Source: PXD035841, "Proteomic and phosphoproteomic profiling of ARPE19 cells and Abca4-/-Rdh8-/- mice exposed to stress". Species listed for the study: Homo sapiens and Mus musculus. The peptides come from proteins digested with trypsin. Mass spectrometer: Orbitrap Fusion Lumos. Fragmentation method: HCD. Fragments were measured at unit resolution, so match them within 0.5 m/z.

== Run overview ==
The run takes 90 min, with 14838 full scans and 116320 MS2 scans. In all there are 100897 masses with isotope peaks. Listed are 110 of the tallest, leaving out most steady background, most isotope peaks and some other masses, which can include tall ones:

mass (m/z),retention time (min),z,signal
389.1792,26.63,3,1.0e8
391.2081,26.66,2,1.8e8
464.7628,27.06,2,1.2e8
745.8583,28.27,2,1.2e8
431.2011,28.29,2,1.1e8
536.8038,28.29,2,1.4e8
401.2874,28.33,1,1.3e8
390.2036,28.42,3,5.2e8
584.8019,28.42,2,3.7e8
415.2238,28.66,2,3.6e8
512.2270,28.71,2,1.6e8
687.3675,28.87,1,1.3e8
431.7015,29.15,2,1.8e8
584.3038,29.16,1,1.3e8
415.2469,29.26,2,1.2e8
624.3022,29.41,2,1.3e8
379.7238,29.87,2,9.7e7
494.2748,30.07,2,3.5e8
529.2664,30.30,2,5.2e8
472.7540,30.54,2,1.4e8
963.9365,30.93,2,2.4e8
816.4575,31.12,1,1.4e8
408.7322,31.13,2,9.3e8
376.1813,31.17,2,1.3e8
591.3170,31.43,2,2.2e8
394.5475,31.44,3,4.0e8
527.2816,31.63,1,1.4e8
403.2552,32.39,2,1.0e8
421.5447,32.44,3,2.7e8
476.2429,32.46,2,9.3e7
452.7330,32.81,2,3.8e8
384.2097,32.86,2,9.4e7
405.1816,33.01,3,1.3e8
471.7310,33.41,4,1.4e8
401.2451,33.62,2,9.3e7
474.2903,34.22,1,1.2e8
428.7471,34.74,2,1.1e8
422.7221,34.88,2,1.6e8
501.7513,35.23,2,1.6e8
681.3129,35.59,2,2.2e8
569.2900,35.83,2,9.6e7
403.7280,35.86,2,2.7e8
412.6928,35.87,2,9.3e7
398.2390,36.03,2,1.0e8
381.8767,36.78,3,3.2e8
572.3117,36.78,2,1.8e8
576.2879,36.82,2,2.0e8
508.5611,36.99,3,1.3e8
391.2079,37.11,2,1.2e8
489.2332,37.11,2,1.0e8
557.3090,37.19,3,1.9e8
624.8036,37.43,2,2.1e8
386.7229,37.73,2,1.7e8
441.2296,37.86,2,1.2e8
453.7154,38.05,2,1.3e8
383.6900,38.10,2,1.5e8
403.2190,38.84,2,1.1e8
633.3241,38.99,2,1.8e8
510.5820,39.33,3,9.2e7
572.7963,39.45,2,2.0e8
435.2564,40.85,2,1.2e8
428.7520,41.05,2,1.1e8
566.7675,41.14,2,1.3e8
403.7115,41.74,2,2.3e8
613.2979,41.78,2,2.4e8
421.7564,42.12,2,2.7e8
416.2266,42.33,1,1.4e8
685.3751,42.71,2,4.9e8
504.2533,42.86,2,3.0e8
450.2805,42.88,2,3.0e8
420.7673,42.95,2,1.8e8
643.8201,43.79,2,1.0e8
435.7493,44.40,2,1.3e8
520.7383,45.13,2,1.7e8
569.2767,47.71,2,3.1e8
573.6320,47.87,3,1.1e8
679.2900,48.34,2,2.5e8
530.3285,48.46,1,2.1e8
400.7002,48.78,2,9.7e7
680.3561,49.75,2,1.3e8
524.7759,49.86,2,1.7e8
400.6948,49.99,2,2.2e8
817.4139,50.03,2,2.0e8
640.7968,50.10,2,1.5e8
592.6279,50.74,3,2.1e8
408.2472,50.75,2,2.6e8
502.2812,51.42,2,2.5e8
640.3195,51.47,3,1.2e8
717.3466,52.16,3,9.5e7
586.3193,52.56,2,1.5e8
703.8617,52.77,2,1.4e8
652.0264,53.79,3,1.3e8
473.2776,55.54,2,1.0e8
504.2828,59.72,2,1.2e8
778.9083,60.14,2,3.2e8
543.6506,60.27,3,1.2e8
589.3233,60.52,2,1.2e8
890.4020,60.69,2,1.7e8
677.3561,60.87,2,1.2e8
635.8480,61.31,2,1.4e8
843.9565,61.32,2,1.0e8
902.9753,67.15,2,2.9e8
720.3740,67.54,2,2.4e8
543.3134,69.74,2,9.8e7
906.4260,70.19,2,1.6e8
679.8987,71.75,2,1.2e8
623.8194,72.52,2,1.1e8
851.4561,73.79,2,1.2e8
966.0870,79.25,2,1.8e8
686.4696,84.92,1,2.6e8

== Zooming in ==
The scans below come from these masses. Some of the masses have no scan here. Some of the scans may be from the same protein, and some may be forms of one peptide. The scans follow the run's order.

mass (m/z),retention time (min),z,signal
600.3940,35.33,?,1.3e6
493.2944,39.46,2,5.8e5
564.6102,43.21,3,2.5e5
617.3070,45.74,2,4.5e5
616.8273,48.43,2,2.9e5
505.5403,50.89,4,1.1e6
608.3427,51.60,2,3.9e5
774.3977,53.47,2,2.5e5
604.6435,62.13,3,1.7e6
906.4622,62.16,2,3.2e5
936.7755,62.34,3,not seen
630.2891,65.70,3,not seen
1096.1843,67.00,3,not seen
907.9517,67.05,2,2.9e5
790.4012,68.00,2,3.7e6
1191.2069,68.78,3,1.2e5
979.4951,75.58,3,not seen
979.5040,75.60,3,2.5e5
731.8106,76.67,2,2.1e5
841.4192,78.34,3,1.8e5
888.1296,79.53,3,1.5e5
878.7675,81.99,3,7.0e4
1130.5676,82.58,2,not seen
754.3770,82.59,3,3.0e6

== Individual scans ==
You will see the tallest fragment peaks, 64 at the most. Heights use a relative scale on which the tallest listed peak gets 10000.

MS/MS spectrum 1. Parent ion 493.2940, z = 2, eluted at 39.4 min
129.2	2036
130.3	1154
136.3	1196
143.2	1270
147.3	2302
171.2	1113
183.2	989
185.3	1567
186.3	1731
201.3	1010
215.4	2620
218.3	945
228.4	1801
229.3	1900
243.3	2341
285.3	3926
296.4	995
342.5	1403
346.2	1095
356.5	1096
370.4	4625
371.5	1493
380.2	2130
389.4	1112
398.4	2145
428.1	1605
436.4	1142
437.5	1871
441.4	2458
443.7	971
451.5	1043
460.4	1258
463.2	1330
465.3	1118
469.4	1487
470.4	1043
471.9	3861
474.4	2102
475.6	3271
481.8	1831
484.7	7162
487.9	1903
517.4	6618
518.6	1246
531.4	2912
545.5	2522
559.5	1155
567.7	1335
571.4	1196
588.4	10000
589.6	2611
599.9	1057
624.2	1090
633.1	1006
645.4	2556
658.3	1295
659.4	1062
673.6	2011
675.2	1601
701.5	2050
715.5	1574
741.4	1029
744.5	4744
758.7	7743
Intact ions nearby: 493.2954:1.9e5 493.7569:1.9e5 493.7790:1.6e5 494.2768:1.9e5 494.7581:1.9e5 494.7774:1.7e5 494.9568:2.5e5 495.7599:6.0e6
Sequence: GGLGLAGAK[Carbamyl]AK
Posterior probability: 0.90
Source protein: Cytochrome b-c1 complex subunit 2, mitochondrial (Uqcrc2, Q9DB77)
Peak labels: 588.4 y6+ | 758.7 y8+ | 484.7 precursor-H2O++ | 517.4 y5+ | 285.3 b4+ | 589.6 y6+ M+1 | 147.3 y1+ | 398.4 b5+ | 701.5 y7+ | 129.2 y1-H2O+ | 228.4 b3+ | 469.4 b6+ | 460.4 y4+ | 518.6 y5+ M+1 | 389.4 y3+ | 451.5 b6-H2O+ | 201.3 y2-NH3+ | 218.3 y2+

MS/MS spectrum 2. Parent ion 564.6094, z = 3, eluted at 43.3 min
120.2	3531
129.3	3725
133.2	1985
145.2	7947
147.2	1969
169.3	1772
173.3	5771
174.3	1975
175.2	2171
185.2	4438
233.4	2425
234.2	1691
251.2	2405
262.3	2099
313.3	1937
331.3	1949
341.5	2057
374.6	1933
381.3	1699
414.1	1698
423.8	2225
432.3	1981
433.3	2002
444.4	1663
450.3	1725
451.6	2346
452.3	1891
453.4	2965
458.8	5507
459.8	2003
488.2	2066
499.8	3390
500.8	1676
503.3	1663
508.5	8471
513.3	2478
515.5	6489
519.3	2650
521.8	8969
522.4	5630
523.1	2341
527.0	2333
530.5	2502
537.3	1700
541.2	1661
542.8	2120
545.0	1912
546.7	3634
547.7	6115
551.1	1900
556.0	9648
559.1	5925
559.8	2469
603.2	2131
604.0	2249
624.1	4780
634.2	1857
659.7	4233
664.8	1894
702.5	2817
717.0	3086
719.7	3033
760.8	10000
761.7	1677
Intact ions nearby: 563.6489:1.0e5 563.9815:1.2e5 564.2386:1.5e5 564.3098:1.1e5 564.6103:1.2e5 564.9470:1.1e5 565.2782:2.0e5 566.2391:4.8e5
Sequence: TASDAGFPVGSHVQYR
Posterior probability: 0.99
Source protein: Seizure 6-like protein 2 (Sez6l2, Q4V9Z5)
Peak labels: 760.8 y14++ | 521.8 y9++ | 145.2 a2+ | 173.3 b2+ | 624.1 y11++ | 659.7 y12++ | 120.2 imm(F) | 717.0 y13++ | 702.5 y5+ | 423.8 b9++ or y7++ | 175.2 y1+ | 503.3 b6+

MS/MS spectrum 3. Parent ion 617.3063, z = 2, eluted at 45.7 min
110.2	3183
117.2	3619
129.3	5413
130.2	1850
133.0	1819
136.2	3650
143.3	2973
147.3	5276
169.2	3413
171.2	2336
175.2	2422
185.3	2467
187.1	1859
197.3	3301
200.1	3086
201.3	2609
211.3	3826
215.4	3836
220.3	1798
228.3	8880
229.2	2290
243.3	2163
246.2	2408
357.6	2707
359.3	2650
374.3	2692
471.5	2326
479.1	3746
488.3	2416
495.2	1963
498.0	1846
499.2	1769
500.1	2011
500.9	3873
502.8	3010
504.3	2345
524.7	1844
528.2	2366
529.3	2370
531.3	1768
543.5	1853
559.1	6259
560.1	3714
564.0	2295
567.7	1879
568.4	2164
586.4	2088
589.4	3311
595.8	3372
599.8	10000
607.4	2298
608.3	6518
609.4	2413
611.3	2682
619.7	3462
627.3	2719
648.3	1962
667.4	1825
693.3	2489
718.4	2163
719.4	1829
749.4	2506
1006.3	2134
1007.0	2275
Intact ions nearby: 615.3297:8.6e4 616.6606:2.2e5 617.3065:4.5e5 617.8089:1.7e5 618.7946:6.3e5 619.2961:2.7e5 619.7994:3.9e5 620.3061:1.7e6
Sequence: VQEEEMELVK
Posterior probability: 0.99
Source protein: Echinoderm microtubule-associated protein-like 3 (Eml3, Q8VC03)
Peak labels: 228.3 b2+ | 608.3 precursor-H2O++ | 129.3 y1-H2O+ | 147.3 y1+ | 211.3 b2-NH3+ | 619.7 y5+ | 200.1 a2+ | 357.6 b3+ | 359.3 y3+ | 488.3 y4+ | 246.2 y2+ | 471.5 y4-NH3+

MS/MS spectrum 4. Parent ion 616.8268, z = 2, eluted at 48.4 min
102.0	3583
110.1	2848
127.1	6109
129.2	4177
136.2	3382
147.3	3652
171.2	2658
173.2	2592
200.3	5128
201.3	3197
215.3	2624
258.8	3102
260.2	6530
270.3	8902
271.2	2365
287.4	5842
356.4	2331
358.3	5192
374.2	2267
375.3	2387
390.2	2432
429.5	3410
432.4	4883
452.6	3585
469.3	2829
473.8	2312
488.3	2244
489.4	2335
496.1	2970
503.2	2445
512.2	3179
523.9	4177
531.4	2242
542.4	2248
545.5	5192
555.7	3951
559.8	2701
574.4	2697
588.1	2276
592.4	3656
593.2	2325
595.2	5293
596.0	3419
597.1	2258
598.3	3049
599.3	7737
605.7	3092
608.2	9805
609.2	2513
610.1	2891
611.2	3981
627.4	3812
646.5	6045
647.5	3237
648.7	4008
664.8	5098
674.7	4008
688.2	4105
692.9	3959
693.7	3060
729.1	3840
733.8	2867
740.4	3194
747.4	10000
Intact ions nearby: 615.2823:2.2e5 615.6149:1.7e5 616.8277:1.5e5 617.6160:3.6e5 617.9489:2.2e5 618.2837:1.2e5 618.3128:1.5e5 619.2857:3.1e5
Sequence: DK[Carbamyl]AQTTLGDLK
Posterior probability: 0.90
Source protein: Complexin-3 (Cplx3, Q8R1B5)
Peak labels: 747.4 y7+ | 608.2 precursor-H2O++ | 260.2 y2+ | 646.5 y6+ | 287.4 b2+ | 358.3 b3+ | 545.5 y5+ | 432.4 y4+ | 129.2 y1-H2O+ | 147.3 y1+ | 647.5 y6+ M+1 | 469.3 b4-NH3+ | 375.3 y3+ | 473.8 y9++ | 374.2 y7++

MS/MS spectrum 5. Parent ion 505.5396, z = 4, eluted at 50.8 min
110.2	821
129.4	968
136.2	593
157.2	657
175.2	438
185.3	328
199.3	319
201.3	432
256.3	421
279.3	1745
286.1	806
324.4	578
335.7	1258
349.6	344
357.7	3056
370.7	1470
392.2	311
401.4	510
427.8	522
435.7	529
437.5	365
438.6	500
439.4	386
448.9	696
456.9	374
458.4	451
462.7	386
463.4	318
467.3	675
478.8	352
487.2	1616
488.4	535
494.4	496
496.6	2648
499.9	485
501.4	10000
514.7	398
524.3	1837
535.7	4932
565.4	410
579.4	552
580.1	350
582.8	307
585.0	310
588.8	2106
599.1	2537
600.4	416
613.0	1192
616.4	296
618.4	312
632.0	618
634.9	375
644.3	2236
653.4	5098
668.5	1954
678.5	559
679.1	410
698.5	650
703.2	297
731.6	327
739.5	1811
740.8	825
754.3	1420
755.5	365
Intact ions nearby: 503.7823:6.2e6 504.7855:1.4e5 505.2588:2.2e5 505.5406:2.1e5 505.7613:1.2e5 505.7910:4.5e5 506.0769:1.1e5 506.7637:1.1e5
Sequence: SPTN[Deamidated]RLLLHFQSPRVPR
Posterior probability: 0.45
Competing matches: QVKPYVEEGLHPQIIIR (0.20)
Source protein: Seizure 6-like protein 2 (Sez6l2, Q4V9Z5), if the peptide is right
Peak labels (top candidate): 501.4 precursor-H2O++++ | 653.4 b6-NH3+ | 279.3 b5++ | 335.7 b6++ | 110.2 imm(H) | 286.1 b3+ | 175.2 y1+

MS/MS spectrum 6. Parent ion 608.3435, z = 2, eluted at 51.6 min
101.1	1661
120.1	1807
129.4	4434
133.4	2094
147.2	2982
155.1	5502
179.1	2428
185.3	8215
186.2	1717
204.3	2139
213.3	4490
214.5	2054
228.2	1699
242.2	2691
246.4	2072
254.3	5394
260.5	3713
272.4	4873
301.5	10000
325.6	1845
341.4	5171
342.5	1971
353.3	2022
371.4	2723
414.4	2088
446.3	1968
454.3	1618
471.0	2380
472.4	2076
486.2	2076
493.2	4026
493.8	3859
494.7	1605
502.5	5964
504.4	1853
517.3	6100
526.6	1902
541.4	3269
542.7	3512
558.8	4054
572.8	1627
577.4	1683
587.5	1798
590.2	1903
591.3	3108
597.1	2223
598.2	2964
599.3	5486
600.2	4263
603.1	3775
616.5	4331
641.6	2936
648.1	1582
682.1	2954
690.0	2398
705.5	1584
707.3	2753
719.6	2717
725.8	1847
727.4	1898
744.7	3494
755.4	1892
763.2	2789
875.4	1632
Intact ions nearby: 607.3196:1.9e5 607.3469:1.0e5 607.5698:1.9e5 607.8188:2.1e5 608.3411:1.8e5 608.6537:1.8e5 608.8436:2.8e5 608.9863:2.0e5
Sequence: VLQMQVAGELK
Posterior probability: 0.99
Source protein: Transmembrane protein ZNF593OS (ZNF593OS, A0A0U1RRA0, Homo sapiens)
Peak labels: 185.3 a2+ | 517.3 y5+ | 502.5 y9++ | 599.3 precursor-H2O++ | 341.4 b3+ | 213.3 b2+ | 616.5 y6+ | 558.8 y10++ | 260.5 y2+ | 744.7 y7+ | 147.2 y1+ | 371.4 y3-H2O+ | 472.4 b4+ | 446.3 y4+ | 875.4 y8+ | 454.3 b4-H2O+

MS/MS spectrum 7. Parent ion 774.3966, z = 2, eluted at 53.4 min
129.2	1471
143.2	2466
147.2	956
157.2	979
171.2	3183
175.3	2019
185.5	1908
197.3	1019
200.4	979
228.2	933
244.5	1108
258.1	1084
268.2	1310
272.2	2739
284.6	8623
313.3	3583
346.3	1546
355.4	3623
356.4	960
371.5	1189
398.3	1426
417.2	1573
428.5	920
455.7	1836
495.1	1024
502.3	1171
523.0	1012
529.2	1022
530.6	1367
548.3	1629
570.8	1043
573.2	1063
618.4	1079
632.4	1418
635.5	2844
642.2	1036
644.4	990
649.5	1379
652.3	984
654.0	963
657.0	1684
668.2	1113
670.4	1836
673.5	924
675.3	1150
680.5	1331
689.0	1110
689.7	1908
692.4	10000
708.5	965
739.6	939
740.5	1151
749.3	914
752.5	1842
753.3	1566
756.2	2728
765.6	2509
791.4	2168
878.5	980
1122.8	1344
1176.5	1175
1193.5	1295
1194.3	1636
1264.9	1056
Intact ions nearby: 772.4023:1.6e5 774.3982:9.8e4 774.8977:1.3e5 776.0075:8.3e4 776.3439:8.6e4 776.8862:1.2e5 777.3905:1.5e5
Sequence: GILAADESVGSMAK[Carbamyl]R
Posterior probability: 0.90
Source protein: Fructose-bisphosphate aldolase C (Aldoc, P05063)
Peak labels: 692.4 y6+ | 284.6 b3+ | 355.4 b4+ | 171.2 b2+ | 635.5 y5+ | 765.6 precursor-H2O++ | 143.2 a2+ | 791.4 y7+ | 175.3 y1+ | 689.7 y13++ | 670.4 b7+ | 548.3 y4+ | 417.2 y3+ | 346.3 y2+ | 398.3 a5+ | 1122.8 y10+ | 1193.5 y11+ | 618.4 y5-NH3+ | 1264.9 y12+ | 652.3 b7-H2O+ | 878.5 y8+ | 157.2 y1-H2O+ | 356.4 b4+ M+1 | 739.6 b8-H2O+

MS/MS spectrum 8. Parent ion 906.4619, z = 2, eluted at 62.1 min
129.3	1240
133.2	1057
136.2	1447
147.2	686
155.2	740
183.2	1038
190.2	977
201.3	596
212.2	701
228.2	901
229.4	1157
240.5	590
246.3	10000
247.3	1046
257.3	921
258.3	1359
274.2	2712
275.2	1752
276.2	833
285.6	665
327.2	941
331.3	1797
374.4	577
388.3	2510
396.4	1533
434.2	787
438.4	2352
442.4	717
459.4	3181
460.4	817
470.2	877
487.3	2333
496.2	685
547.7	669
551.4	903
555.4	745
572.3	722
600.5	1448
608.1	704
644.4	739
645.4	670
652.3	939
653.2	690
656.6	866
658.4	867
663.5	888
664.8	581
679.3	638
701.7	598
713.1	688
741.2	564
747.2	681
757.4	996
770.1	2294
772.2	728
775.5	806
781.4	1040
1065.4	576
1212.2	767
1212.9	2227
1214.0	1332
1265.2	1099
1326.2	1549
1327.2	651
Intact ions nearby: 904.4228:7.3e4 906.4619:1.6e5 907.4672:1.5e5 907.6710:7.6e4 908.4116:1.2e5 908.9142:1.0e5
Sequence: C[Carbamidomethyl]IGGVIFFHETLYQK
Posterior probability: 0.99
Source protein: Fructose-bisphosphate aldolase C (Aldoc, P05063)
Peak labels: 246.3 a2+ | 459.4 a5+ | 274.2 b2+ | 388.3 b4+ | 438.4 y3+ | 487.3 b5+ | 770.1 y13++ | 331.3 b3+ | 600.5 b6+ | 136.2 imm(Y) | 258.3 y2-NH3+ | 133.2 a1+ | 257.3 y2-H2O+ | 551.4 y4+ | 663.5 y10++ | 713.1 y11++ | 147.2 y1+

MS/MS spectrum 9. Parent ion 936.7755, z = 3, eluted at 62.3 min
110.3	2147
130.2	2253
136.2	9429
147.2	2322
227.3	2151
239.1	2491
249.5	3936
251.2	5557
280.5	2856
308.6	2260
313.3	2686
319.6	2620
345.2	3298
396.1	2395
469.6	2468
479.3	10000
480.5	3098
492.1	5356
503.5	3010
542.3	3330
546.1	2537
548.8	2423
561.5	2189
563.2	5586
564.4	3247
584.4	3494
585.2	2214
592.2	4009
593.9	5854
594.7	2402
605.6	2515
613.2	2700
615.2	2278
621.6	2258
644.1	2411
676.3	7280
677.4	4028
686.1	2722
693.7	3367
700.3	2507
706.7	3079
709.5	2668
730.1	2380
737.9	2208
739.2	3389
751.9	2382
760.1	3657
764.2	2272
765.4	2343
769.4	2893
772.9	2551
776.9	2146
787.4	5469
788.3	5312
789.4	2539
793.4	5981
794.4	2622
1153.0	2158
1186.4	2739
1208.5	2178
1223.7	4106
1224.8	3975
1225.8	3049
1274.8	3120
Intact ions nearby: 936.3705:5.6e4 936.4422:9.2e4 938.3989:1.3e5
Sequence: HTGPGILSM[Oxidation]ANAGPNTN[Deamidated]GSQFFIC[Carbamidomethyl]TAK
Posterior probability: 0.35
Competing matches: HTGPGILSM[Oxidation]AN[Deamidated]AGPNTNGSQFFIC[Carbamidomethyl]TAK (0.20); HTGPGILSM[Oxidation]ANAGPN[Deamidated]TNGSQFFIC[Carbamidomethyl]TAK (0.10); HTGPGILSM[Oxidation]ANAGPNTNGSQ[Deamidated]FFIC[Carbamidomethyl]TAK (0.05)
Source protein: Peptidyl-prolyl cis-trans isomerase A (Ppia, P17742), if the peptide is right
Peak labels (top candidate): 479.3 y4+ | 676.3 b7+ | 793.4 y14++ | 563.2 b6+ | 677.4 b7+ M+1 | 592.2 y5+ | 739.2 y6+ | 480.5 y4+ M+1 | 239.1 b2+ | 147.2 y1+ | 1208.5 y23++

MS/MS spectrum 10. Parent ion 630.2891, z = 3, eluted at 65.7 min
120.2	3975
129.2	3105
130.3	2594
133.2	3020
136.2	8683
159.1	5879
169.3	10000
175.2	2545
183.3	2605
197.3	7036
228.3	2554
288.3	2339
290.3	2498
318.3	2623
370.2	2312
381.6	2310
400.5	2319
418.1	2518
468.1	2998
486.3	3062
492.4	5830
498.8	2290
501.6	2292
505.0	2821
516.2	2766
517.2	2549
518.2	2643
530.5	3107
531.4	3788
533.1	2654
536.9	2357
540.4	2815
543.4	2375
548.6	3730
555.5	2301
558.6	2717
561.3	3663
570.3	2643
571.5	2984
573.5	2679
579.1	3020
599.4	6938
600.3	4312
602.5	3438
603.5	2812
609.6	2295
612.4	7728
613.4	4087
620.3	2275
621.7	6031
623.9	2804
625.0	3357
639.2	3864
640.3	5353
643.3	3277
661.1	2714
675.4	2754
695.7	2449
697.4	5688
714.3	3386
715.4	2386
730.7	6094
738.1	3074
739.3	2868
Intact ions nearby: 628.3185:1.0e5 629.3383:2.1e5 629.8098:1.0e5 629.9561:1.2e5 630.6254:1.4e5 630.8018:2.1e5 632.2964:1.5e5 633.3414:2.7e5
Sequence: QVWDNALYC[Carbamidomethyl]VM[Oxidation]GPYR at M+1
Posterior probability: 0.98
Source protein: Synaptic vesicle glycoprotein 2B (Sv2b, Q8BG39)
Peak labels: 136.2 imm(Y) | 159.1 imm(W) | 492.4 y4+ | 639.2 y5+ | 531.4 y8++ | 714.3 b6+ | 643.3 b5+ | 738.1 y12++ or y6+ | 228.3 b2+ | 175.2 y1+

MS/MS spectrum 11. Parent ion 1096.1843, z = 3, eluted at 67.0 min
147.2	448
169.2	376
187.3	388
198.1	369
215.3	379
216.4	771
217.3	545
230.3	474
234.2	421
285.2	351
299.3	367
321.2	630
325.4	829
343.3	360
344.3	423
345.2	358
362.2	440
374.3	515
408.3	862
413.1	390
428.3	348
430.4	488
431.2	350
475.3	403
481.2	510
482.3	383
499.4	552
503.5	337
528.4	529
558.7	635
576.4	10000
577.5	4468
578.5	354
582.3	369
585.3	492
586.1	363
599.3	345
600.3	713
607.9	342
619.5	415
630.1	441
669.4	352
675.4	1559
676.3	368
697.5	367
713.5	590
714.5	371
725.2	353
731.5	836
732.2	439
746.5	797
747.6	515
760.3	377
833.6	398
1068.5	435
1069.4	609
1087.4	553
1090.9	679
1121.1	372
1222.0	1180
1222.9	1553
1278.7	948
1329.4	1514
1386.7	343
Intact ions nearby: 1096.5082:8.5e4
Sequence: ITQSSLTIC[Carbamidomethyl]FPEYTGAN[Deamidated]KYDEAASYIQSK
Posterior probability: 0.70
Source protein: Guanine nucleotide-binding protein G(i) subunit alpha-2 (Gnai2, P08752), if the peptide is right
Peak labels: 576.4 b10++ | 1329.4 y23++ | 1222.0 y21++ | 1278.7 y22++ | 731.5 b7+ | 325.4 b3-H2O+ | 713.5 b7-H2O+ | 147.2 y1+ | 362.2 y3+ | 1068.5 y19++ | 344.3 y3-H2O+ | 234.2 y2+ | 475.3 y4+ | 215.3 b2+ | 343.3 b3+

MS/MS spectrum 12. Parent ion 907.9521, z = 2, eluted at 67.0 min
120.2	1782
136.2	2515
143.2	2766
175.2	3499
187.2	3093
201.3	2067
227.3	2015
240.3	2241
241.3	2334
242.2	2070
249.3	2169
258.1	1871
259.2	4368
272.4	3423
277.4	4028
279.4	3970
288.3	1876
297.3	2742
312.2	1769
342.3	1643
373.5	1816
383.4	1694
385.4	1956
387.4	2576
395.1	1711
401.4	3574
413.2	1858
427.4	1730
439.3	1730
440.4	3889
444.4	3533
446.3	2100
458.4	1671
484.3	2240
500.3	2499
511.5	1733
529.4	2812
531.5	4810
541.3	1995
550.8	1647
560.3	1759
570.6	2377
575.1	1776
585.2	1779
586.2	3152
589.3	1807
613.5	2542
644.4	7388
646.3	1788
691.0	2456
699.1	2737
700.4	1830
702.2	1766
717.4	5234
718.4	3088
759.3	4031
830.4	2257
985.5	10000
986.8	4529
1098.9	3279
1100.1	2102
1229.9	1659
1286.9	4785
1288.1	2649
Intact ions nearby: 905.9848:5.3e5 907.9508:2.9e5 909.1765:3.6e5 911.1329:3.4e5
Sequence: AAEEQGMLPEDLSGVIR
Posterior probability: 0.99
Source protein: Guanine nucleotide-binding protein G(i) subunit alpha-2 (Gnai2, P08752)
Peak labels: 985.5 y9+ | 717.4 b7+ | 531.5 y5+ | 1286.9 y12+ | 401.4 b4+ | 444.4 y4+ | 175.2 y1+ | 272.4 b3+ | 1098.9 y10+ | 586.2 b6+ | 718.4 b7+ M+1 | 529.4 b5+ | 143.2 b2+ | 1288.1 y12+ M+1 | 387.4 y3+ | 830.4 b8+ | 288.3 y2+ | 700.4 b7-NH3+ | 511.5 b5-H2O+ | 427.4 y4-NH3+ | 383.4 b4-H2O+ | 1229.9 y11+

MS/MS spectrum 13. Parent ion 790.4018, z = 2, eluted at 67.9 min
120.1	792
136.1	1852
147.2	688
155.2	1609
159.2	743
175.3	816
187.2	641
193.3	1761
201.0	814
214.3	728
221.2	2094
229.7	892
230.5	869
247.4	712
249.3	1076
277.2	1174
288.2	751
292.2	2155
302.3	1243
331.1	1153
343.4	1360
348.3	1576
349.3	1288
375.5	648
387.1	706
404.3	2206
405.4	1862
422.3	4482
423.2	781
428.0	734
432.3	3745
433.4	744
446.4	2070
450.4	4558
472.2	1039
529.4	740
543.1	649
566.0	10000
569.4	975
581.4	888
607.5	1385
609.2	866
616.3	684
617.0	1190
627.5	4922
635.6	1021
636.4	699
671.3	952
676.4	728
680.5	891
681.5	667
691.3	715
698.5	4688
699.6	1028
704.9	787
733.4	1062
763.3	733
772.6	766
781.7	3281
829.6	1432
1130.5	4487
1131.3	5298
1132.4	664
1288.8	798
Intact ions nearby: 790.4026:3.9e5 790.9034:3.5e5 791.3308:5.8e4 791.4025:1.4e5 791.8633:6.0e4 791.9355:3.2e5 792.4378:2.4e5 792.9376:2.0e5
Sequence: GYAGTPGFMAPELLR
Posterior probability: 0.99
Source protein: Rhodopsin kinase GRK1 (Grk1, Q9WVL4)
Peak labels: 566.0 y10++ | 627.5 y5+ | 698.5 y6+ | 450.4 b5+ | 422.3 a5+ | 432.3 b5-H2O+ | 781.7 precursor-H2O++ | 292.2 b3+ | 221.2 b2+ | 136.1 imm(Y) | 193.3 a2+ | 829.6 y7+ | 607.5 y11-H2O++ | 349.3 b4+ | 733.4 b8-H2O+ | 699.6 y6+ M+1 | 680.5 y6-H2O+ or y13++ | 175.3 y1+ | 1288.8 y12+ | 120.1 imm(F) | 288.2 y2+ | 433.4 b5-H2O+ M+1 | 529.4 b6-H2O+ | 616.3 y11++

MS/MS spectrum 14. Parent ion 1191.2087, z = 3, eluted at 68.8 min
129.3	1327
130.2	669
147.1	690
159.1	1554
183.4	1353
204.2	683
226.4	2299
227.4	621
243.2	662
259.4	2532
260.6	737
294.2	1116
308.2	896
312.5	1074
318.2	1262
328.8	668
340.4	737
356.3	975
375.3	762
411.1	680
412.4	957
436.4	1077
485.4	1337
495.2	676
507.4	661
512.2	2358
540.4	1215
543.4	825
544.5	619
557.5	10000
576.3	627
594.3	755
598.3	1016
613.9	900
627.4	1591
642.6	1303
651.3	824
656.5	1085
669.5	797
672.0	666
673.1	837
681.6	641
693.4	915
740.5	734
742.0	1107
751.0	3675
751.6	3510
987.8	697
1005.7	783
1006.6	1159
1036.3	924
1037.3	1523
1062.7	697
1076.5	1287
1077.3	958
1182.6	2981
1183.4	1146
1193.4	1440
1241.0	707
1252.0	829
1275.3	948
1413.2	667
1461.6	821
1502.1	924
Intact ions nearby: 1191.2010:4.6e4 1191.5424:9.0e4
Sequence: KFC[Carbamidomethyl]ASGPYGGEDC[Carbamidomethyl]PQWMVPITISTSEDPNQAK at M+1
Posterior probability: 0.85
Source protein: Puromycin-sensitive aminopeptidase (Npepps, Q11011)
Peak labels: 557.5 y5+ | 751.0 y14++ | 259.4 b2-NH3+ | 159.1 imm(W) | 129.3 y1-H2O+ | 1076.5 y10+ | 540.4 y5-NH3+ | 436.4 b3+ | 1036.3 b18++ | 651.3 b6+ | 594.3 b5+ | 1062.7 y19-H2O++ | 147.1 y1+ | 507.4 b4+ | 576.3 b5-H2O+

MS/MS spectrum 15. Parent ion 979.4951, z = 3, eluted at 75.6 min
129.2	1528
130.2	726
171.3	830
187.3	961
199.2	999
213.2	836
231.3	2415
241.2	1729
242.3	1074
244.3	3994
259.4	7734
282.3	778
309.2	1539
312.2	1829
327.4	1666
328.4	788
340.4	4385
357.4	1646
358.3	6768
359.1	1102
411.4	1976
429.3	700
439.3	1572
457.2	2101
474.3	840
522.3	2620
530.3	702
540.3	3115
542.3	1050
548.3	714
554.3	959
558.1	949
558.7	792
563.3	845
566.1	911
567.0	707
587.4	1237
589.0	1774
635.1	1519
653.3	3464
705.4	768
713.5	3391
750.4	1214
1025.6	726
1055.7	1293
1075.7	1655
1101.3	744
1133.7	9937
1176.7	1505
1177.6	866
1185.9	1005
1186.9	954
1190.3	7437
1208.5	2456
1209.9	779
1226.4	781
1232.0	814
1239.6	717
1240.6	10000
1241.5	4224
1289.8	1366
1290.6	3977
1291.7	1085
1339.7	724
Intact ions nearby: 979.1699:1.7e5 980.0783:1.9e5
Sequence: EEVVTIDTWM[Oxidation]Q[Deamidated]GLLKPTC[Carbamidomethyl]LYGQLPK
Posterior probability: 0.85
Source protein: Glutathione S-transferase P 1 (Gstp1, P19157) (or a close relative)
Peak labels: 1240.6 y21++ | 1133.7 y19++ | 259.4 b2+ | 1190.3 y20++ | 358.3 b3+ | 340.4 b3-H2O+ or y3-NH3+ | 244.3 y2+ | 1290.6 y22++ or b22++ | 653.3 y11++ or b6-H2O+ | 540.3 b5-H2O+ or y9++ | 231.3 a2+ | 457.2 b4+ | 589.0 y10++ | 241.2 b2-H2O+ | 357.4 y3+ | 439.3 b4-H2O+ | 129.2 y1-H2O+ | 1176.7 y10+ | 1055.7 b9-H2O+ | 359.1 b3+ M+1 | 542.3 y5+ | 1177.6 y10+ M+1 | 1232.0 y21-H2O++ | 705.4 y6+ | 1025.6 y17++ | 1339.7 y23++ | 429.3 a4+

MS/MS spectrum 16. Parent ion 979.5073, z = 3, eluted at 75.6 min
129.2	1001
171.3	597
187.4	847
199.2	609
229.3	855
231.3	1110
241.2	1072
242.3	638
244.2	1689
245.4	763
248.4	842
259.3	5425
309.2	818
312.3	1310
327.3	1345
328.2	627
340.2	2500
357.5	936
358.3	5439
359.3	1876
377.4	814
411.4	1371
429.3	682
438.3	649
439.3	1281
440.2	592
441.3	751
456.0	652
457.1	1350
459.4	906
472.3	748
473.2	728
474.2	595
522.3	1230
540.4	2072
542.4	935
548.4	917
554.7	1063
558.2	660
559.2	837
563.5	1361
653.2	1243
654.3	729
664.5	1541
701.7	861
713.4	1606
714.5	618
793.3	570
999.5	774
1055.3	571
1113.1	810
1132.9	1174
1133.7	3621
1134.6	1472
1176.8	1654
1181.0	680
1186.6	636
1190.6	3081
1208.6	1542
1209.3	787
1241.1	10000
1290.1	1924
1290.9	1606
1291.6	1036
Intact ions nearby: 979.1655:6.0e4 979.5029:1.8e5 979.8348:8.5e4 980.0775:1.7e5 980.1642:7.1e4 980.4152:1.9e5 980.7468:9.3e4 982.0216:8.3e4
Sequence: EEVVTIDTWM[Oxidation]QGLLKPTC[Carbamidomethyl]LYGQLPK at M+1
Posterior probability: 0.60
Competing matches: EEVVTIDTWM[Oxidation]Q[Deamidated]GLLKPTC[Carbamidomethyl]LYGQLPK (0.25)
Source protein: Glutathione S-transferase P 1 (Gstp1, P19157) (or a close relative)
Peak labels (top candidate): 358.3 b3+ | 259.3 b2+ | 340.2 b3-H2O+ or y3-NH3+ | 540.4 b5-H2O+ or y9++ | 1290.1 b22++ or y22++ | 359.3 b3+ M+1 | 244.2 y2+ | 1176.8 y10+ | 457.1 b4+ | 439.3 b4-H2O+ | 653.2 y11++ | 231.3 a2+ | 241.2 b2-H2O+ | 129.2 y1-H2O+ | 357.5 y3+ | 542.4 y5+ | 429.3 a4+ | 1181.0 y20-H2O++ | 558.2 b5+

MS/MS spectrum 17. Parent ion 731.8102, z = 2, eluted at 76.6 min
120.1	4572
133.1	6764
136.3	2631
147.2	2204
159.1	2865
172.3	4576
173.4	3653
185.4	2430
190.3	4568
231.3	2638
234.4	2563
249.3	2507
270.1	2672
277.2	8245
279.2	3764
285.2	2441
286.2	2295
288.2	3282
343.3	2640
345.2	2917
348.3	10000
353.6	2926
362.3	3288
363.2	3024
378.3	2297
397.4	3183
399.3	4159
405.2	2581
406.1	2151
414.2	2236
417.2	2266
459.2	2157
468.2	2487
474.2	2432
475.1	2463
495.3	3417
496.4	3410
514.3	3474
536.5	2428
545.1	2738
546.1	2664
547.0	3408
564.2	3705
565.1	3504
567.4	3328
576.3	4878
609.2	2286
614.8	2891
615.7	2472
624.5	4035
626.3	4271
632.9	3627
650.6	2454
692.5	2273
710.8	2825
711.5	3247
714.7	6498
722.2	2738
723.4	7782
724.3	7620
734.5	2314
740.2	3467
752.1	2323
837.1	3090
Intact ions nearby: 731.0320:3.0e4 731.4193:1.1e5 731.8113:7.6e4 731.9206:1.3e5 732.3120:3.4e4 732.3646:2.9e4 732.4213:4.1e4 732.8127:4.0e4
Sequence: ADTEFFQEFASGN
Posterior probability: 0.99
Source protein: Rhodopsin kinase GRK1 (Grk1, Q9WVL4)
Peak labels: 348.3 y4+ | 277.2 y3+ | 133.1 y1+ | 120.1 imm(F) | 190.3 y2+ | 399.3 b4-H2O+ | 624.5 y6+ | 564.2 b5+ | 495.3 y5+ | 288.2 b3+ | 711.5 b6+ | 159.1 a2+ | 270.1 b3-H2O+ | 536.5 a5+ | 734.5 y7-H2O+ | 417.2 b4+

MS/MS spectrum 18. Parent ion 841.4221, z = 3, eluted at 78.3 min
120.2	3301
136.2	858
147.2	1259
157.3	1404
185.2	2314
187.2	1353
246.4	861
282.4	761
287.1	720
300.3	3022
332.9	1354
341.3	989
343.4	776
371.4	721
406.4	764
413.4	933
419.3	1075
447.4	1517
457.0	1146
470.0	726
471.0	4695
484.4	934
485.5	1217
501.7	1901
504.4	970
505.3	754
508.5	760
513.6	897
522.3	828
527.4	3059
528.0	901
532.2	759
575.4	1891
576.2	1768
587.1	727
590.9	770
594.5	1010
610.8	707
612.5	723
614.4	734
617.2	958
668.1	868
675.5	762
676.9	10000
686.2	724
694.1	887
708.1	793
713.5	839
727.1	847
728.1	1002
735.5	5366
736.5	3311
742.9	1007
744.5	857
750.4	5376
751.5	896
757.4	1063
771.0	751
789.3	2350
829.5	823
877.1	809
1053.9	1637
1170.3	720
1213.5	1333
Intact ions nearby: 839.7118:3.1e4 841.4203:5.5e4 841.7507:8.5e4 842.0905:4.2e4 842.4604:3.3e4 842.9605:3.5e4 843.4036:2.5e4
Sequence: PSALASHFELPSDFFSLTAEEVK
Posterior probability: 0.99
Source protein: UBX domain-containing protein 6 (Ubxn6, Q99PL6)
Peak labels: 676.9 b13++ | 750.4 b14++ | 735.5 y13++ | 471.0 b9++ | 120.2 imm(F) | 527.4 b6+ or b10++ | 789.3 y7+ | 185.2 b2+ | 575.4 y5+ | 157.3 a2+ | 332.9 b7++ | 1213.5 y22++ | 147.2 y1+ | 341.3 a4+ | 504.4 y4+ | 668.1 b13-H2O++ | 246.4 y2+ | 406.4 b8++

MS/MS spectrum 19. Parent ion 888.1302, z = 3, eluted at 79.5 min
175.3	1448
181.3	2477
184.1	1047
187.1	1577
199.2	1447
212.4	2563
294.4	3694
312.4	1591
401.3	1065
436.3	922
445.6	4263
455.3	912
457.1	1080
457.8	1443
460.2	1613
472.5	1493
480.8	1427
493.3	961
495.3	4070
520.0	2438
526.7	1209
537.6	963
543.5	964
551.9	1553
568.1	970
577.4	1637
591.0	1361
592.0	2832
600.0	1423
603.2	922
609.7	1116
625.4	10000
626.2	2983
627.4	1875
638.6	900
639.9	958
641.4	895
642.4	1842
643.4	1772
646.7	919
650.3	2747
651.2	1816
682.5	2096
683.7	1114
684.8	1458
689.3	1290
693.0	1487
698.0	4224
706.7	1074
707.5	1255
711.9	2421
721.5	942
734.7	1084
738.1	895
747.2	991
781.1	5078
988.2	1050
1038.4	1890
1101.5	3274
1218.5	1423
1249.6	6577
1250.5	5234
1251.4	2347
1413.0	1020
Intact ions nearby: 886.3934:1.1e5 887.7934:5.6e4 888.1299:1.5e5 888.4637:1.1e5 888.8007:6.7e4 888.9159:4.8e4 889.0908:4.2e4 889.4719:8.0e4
Sequence: FRENVQDVLPTLPNPDDYFLLR at M+1
Posterior probability: 0.90
Source protein: SEC14-like protein 2 (Sec14l2, Q99J08)
Peak labels: 625.4 y10++ | 1249.6 y10+ | 1250.5 y10+ M+1 | 781.1 y13++ | 445.6 b7++ | 698.0 b12-H2O++ | 1101.5 b9+ | 650.3 b11++ | 520.0 y8++ | 1038.4 y8+ | 175.3 y1+ | 600.0 b10++ | 706.7 b12++ | 401.3 y3+ | 988.2 b8+ | 641.4 b11-H2O++

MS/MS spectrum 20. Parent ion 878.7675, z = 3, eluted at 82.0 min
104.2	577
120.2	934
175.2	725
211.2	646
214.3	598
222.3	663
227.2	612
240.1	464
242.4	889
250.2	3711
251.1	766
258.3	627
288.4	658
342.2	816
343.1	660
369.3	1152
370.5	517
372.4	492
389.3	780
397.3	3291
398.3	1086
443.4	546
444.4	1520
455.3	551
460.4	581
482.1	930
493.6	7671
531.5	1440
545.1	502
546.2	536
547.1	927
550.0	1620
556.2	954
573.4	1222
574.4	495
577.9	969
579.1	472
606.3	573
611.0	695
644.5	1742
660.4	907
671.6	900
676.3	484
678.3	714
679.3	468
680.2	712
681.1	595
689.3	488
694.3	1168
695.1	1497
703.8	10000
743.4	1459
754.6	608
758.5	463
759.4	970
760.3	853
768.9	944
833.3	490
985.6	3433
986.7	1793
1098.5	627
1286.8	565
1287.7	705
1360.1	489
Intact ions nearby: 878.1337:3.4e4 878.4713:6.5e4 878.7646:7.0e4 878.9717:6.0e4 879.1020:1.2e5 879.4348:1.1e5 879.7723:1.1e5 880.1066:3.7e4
Against scan 12, the neutral mass is about 819.39 Da heavier. The peaks in common include scan 12's y1+, y2+, y4+, y5+, y9+, y10+ and y12+.
Sequence: QLFALSC[Carbamidomethyl]AAEEQGMLPEDLSGVIR
Posterior probability: 0.99
Source protein: Guanine nucleotide-binding protein G(i) subunit alpha-2 (Gnai2, P08752)
Peak labels: 493.6 y9++ | 985.6 y9+ | 986.7 y9+ M+1 | 644.5 y6+ | 550.0 y10++ | 444.4 y4+ | 531.5 y5+ | 573.4 b5+ | 694.3 b13-H2O++ | 369.3 y3-H2O+ | 759.4 y7+ | 556.2 b5-NH3+ | 768.9 b14++ | 120.2 imm(F) | 482.1 b9++ | 660.4 b6+ | 242.4 b2+ | 389.3 b3+ | 175.2 y1+ | 288.4 y2+ | 1098.5 y10+ | 214.3 a2+ | 460.4 b4+ | 104.2 imm(M) | 1286.8 y12+ | 443.4 b4-NH3+ | 574.4 b5+ M+1

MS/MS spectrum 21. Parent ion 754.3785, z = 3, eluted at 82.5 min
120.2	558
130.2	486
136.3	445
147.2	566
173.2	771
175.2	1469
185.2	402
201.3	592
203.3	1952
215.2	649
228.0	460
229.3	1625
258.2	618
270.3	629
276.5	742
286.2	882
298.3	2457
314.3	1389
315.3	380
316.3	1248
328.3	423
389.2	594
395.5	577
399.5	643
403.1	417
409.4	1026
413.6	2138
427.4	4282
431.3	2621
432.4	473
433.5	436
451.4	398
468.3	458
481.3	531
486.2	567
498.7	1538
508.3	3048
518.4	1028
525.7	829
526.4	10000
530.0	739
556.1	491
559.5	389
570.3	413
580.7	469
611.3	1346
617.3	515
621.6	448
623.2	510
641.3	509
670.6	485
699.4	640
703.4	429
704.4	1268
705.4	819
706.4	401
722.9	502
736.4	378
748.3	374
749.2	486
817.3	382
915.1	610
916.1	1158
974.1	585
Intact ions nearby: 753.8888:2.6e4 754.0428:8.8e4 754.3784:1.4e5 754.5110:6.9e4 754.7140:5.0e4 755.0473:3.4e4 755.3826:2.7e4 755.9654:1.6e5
Sequence: DSLDPSFTHAMQLLSVEIEK at M+1
Posterior probability: 0.90
Source protein: KH domain-containing, RNA-binding, signal transduction-associated protein 1 (Khdrbs1, Q60749)
Peak labels: 431.3 b4+ | 298.3 b3-H2O+ | 203.3 b2+ | 175.2 a2+ | 704.4 y6+ | 316.3 b3+ | 518.4 y4+ | 409.4 y7++ | 258.2 y2-H2O+ | 147.2 y1+ | 120.2 imm(F) | 432.4 b4+ M+1 | 185.2 b2-H2O+

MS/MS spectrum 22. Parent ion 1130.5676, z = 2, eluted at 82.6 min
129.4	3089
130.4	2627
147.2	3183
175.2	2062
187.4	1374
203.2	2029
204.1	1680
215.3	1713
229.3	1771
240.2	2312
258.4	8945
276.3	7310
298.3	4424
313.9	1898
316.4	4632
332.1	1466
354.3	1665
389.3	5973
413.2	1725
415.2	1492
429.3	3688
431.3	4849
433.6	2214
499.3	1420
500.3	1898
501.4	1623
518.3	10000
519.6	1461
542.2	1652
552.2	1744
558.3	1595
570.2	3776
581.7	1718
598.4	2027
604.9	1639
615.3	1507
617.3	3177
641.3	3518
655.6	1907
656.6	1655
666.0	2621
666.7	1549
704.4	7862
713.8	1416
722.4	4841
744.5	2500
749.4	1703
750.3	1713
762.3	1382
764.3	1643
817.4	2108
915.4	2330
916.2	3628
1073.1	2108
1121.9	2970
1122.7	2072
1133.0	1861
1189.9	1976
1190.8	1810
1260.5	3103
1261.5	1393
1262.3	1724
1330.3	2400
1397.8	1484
Sequence: DSLDPSFTHAMQLLSVEIEK
Posterior probability: 0.99
Source protein: KH domain-containing, RNA-binding, signal transduction-associated protein 1 (Khdrbs1, Q60749)
Peak labels: 518.3 y4+ | 704.4 y6+ | 276.3 y2+ | 389.3 y3+ | 431.3 b4+ | 722.4 b13++ | 316.4 b3+ | 298.3 b3-H2O+ | 147.2 y1+ | 617.3 y5+ | 1260.5 y11+ | 1121.9 precursor-H2O++ | 666.0 b12++ | 744.5 b7-H2O+ | 817.4 y7+ | 1073.1 y19++ | 175.2 a2+ | 203.2 b2+ | 1189.9 y10+ | 500.3 a5+ or y4-H2O+ | 1190.8 y10+ M+1 | 413.2 b4-H2O+ | 750.3 y13++ | 615.3 b6+ | 1397.8 y12+ | 1261.5 y11+ M+1 | 762.3 b7+

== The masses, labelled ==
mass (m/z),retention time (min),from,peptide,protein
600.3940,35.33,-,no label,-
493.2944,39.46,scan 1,GGLGLAGAK[Carbamyl]AK,Uqcrc2
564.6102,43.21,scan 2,TASDAGFPVGSHVQYR,Sez6l2
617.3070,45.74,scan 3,VQEEEMELVK,Eml3
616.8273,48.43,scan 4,DK[Carbamyl]AQTTLGDLK,Cplx3
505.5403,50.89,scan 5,SPTN[Deamidated]RLLLHFQSPRVPR (only a guess),"Sez6l2, if the peptide is right"
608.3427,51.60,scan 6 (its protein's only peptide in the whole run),VLQMQVAGELK,ZNF593OS (rests on one peptide)
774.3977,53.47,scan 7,GILAADESVGSMAK[Carbamyl]R,Aldoc
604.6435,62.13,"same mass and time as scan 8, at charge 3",C[Carbamidomethyl]IGGVIFFHETLYQK,Aldoc
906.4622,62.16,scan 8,C[Carbamidomethyl]IGGVIFFHETLYQK,Aldoc
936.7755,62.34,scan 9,HTGPGILSM[Oxidation]ANAGPNTN[Deamidated]GSQFFIC[Carbamidomethyl]TAK (only a guess),"Ppia, if the peptide is right"
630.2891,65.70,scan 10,QVWDNALYC[Carbamidomethyl]VM[Oxidation]GPYR at M+1,Sv2b
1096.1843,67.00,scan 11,ITQSSLTIC[Carbamidomethyl]FPEYTGAN[Deamidated]KYDEAASYIQSK (uncertain),"Gnai2, if the peptide is right"
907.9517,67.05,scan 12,AAEEQGMLPEDLSGVIR,Gnai2
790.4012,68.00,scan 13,GYAGTPGFMAPELLR,Grk1
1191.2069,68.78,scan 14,KFC[Carbamidomethyl]ASGPYGGEDC[Carbamidomethyl]PQWMVPITISTSEDPNQAK at M+1,Npepps
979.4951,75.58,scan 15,EEVVTIDTWM[Oxidation]Q[Deamidated]GLLKPTC[Carbamidomethyl]LYGQLPK,Gstp1 (or a close relative)
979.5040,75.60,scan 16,EEVVTIDTWM[Oxidation]QGLLKPTC[Carbamidomethyl]LYGQLPK at M+1 (uncertain),Gstp1 (or a close relative)
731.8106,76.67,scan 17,ADTEFFQEFASGN,Grk1
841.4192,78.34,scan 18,PSALASHFELPSDFFSLTAEEVK,Ubxn6
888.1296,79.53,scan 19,FRENVQDVLPTLPNPDDYFLLR at M+1,Sec14l2
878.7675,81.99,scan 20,QLFALSC[Carbamidomethyl]AAEEQGMLPEDLSGVIR,Gnai2
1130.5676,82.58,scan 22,DSLDPSFTHAMQLLSVEIEK,Khdrbs1
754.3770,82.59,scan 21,DSLDPSFTHAMQLLSVEIEK at M+1,Khdrbs1

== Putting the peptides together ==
- Scans 7 and 8: 2 peptides of Fructose-bisphosphate aldolase C (Aldoc, P05063). These scans cover residues 29-43 and 73-87 of its 363 residues.
- Scans 12 and 20: 2 peptides of Guanine nucleotide-binding protein G(i) subunit alpha-2 (Gnai2, P08752). These scans cover residues 106-129 of its 355 residues. Scan 11 may belong here too.
- Scans 13 and 17: 2 peptides of Rhodopsin kinase GRK1 (Grk1, Q9WVL4). These scans cover residues 351-365 and 501-513 of its 564 residues.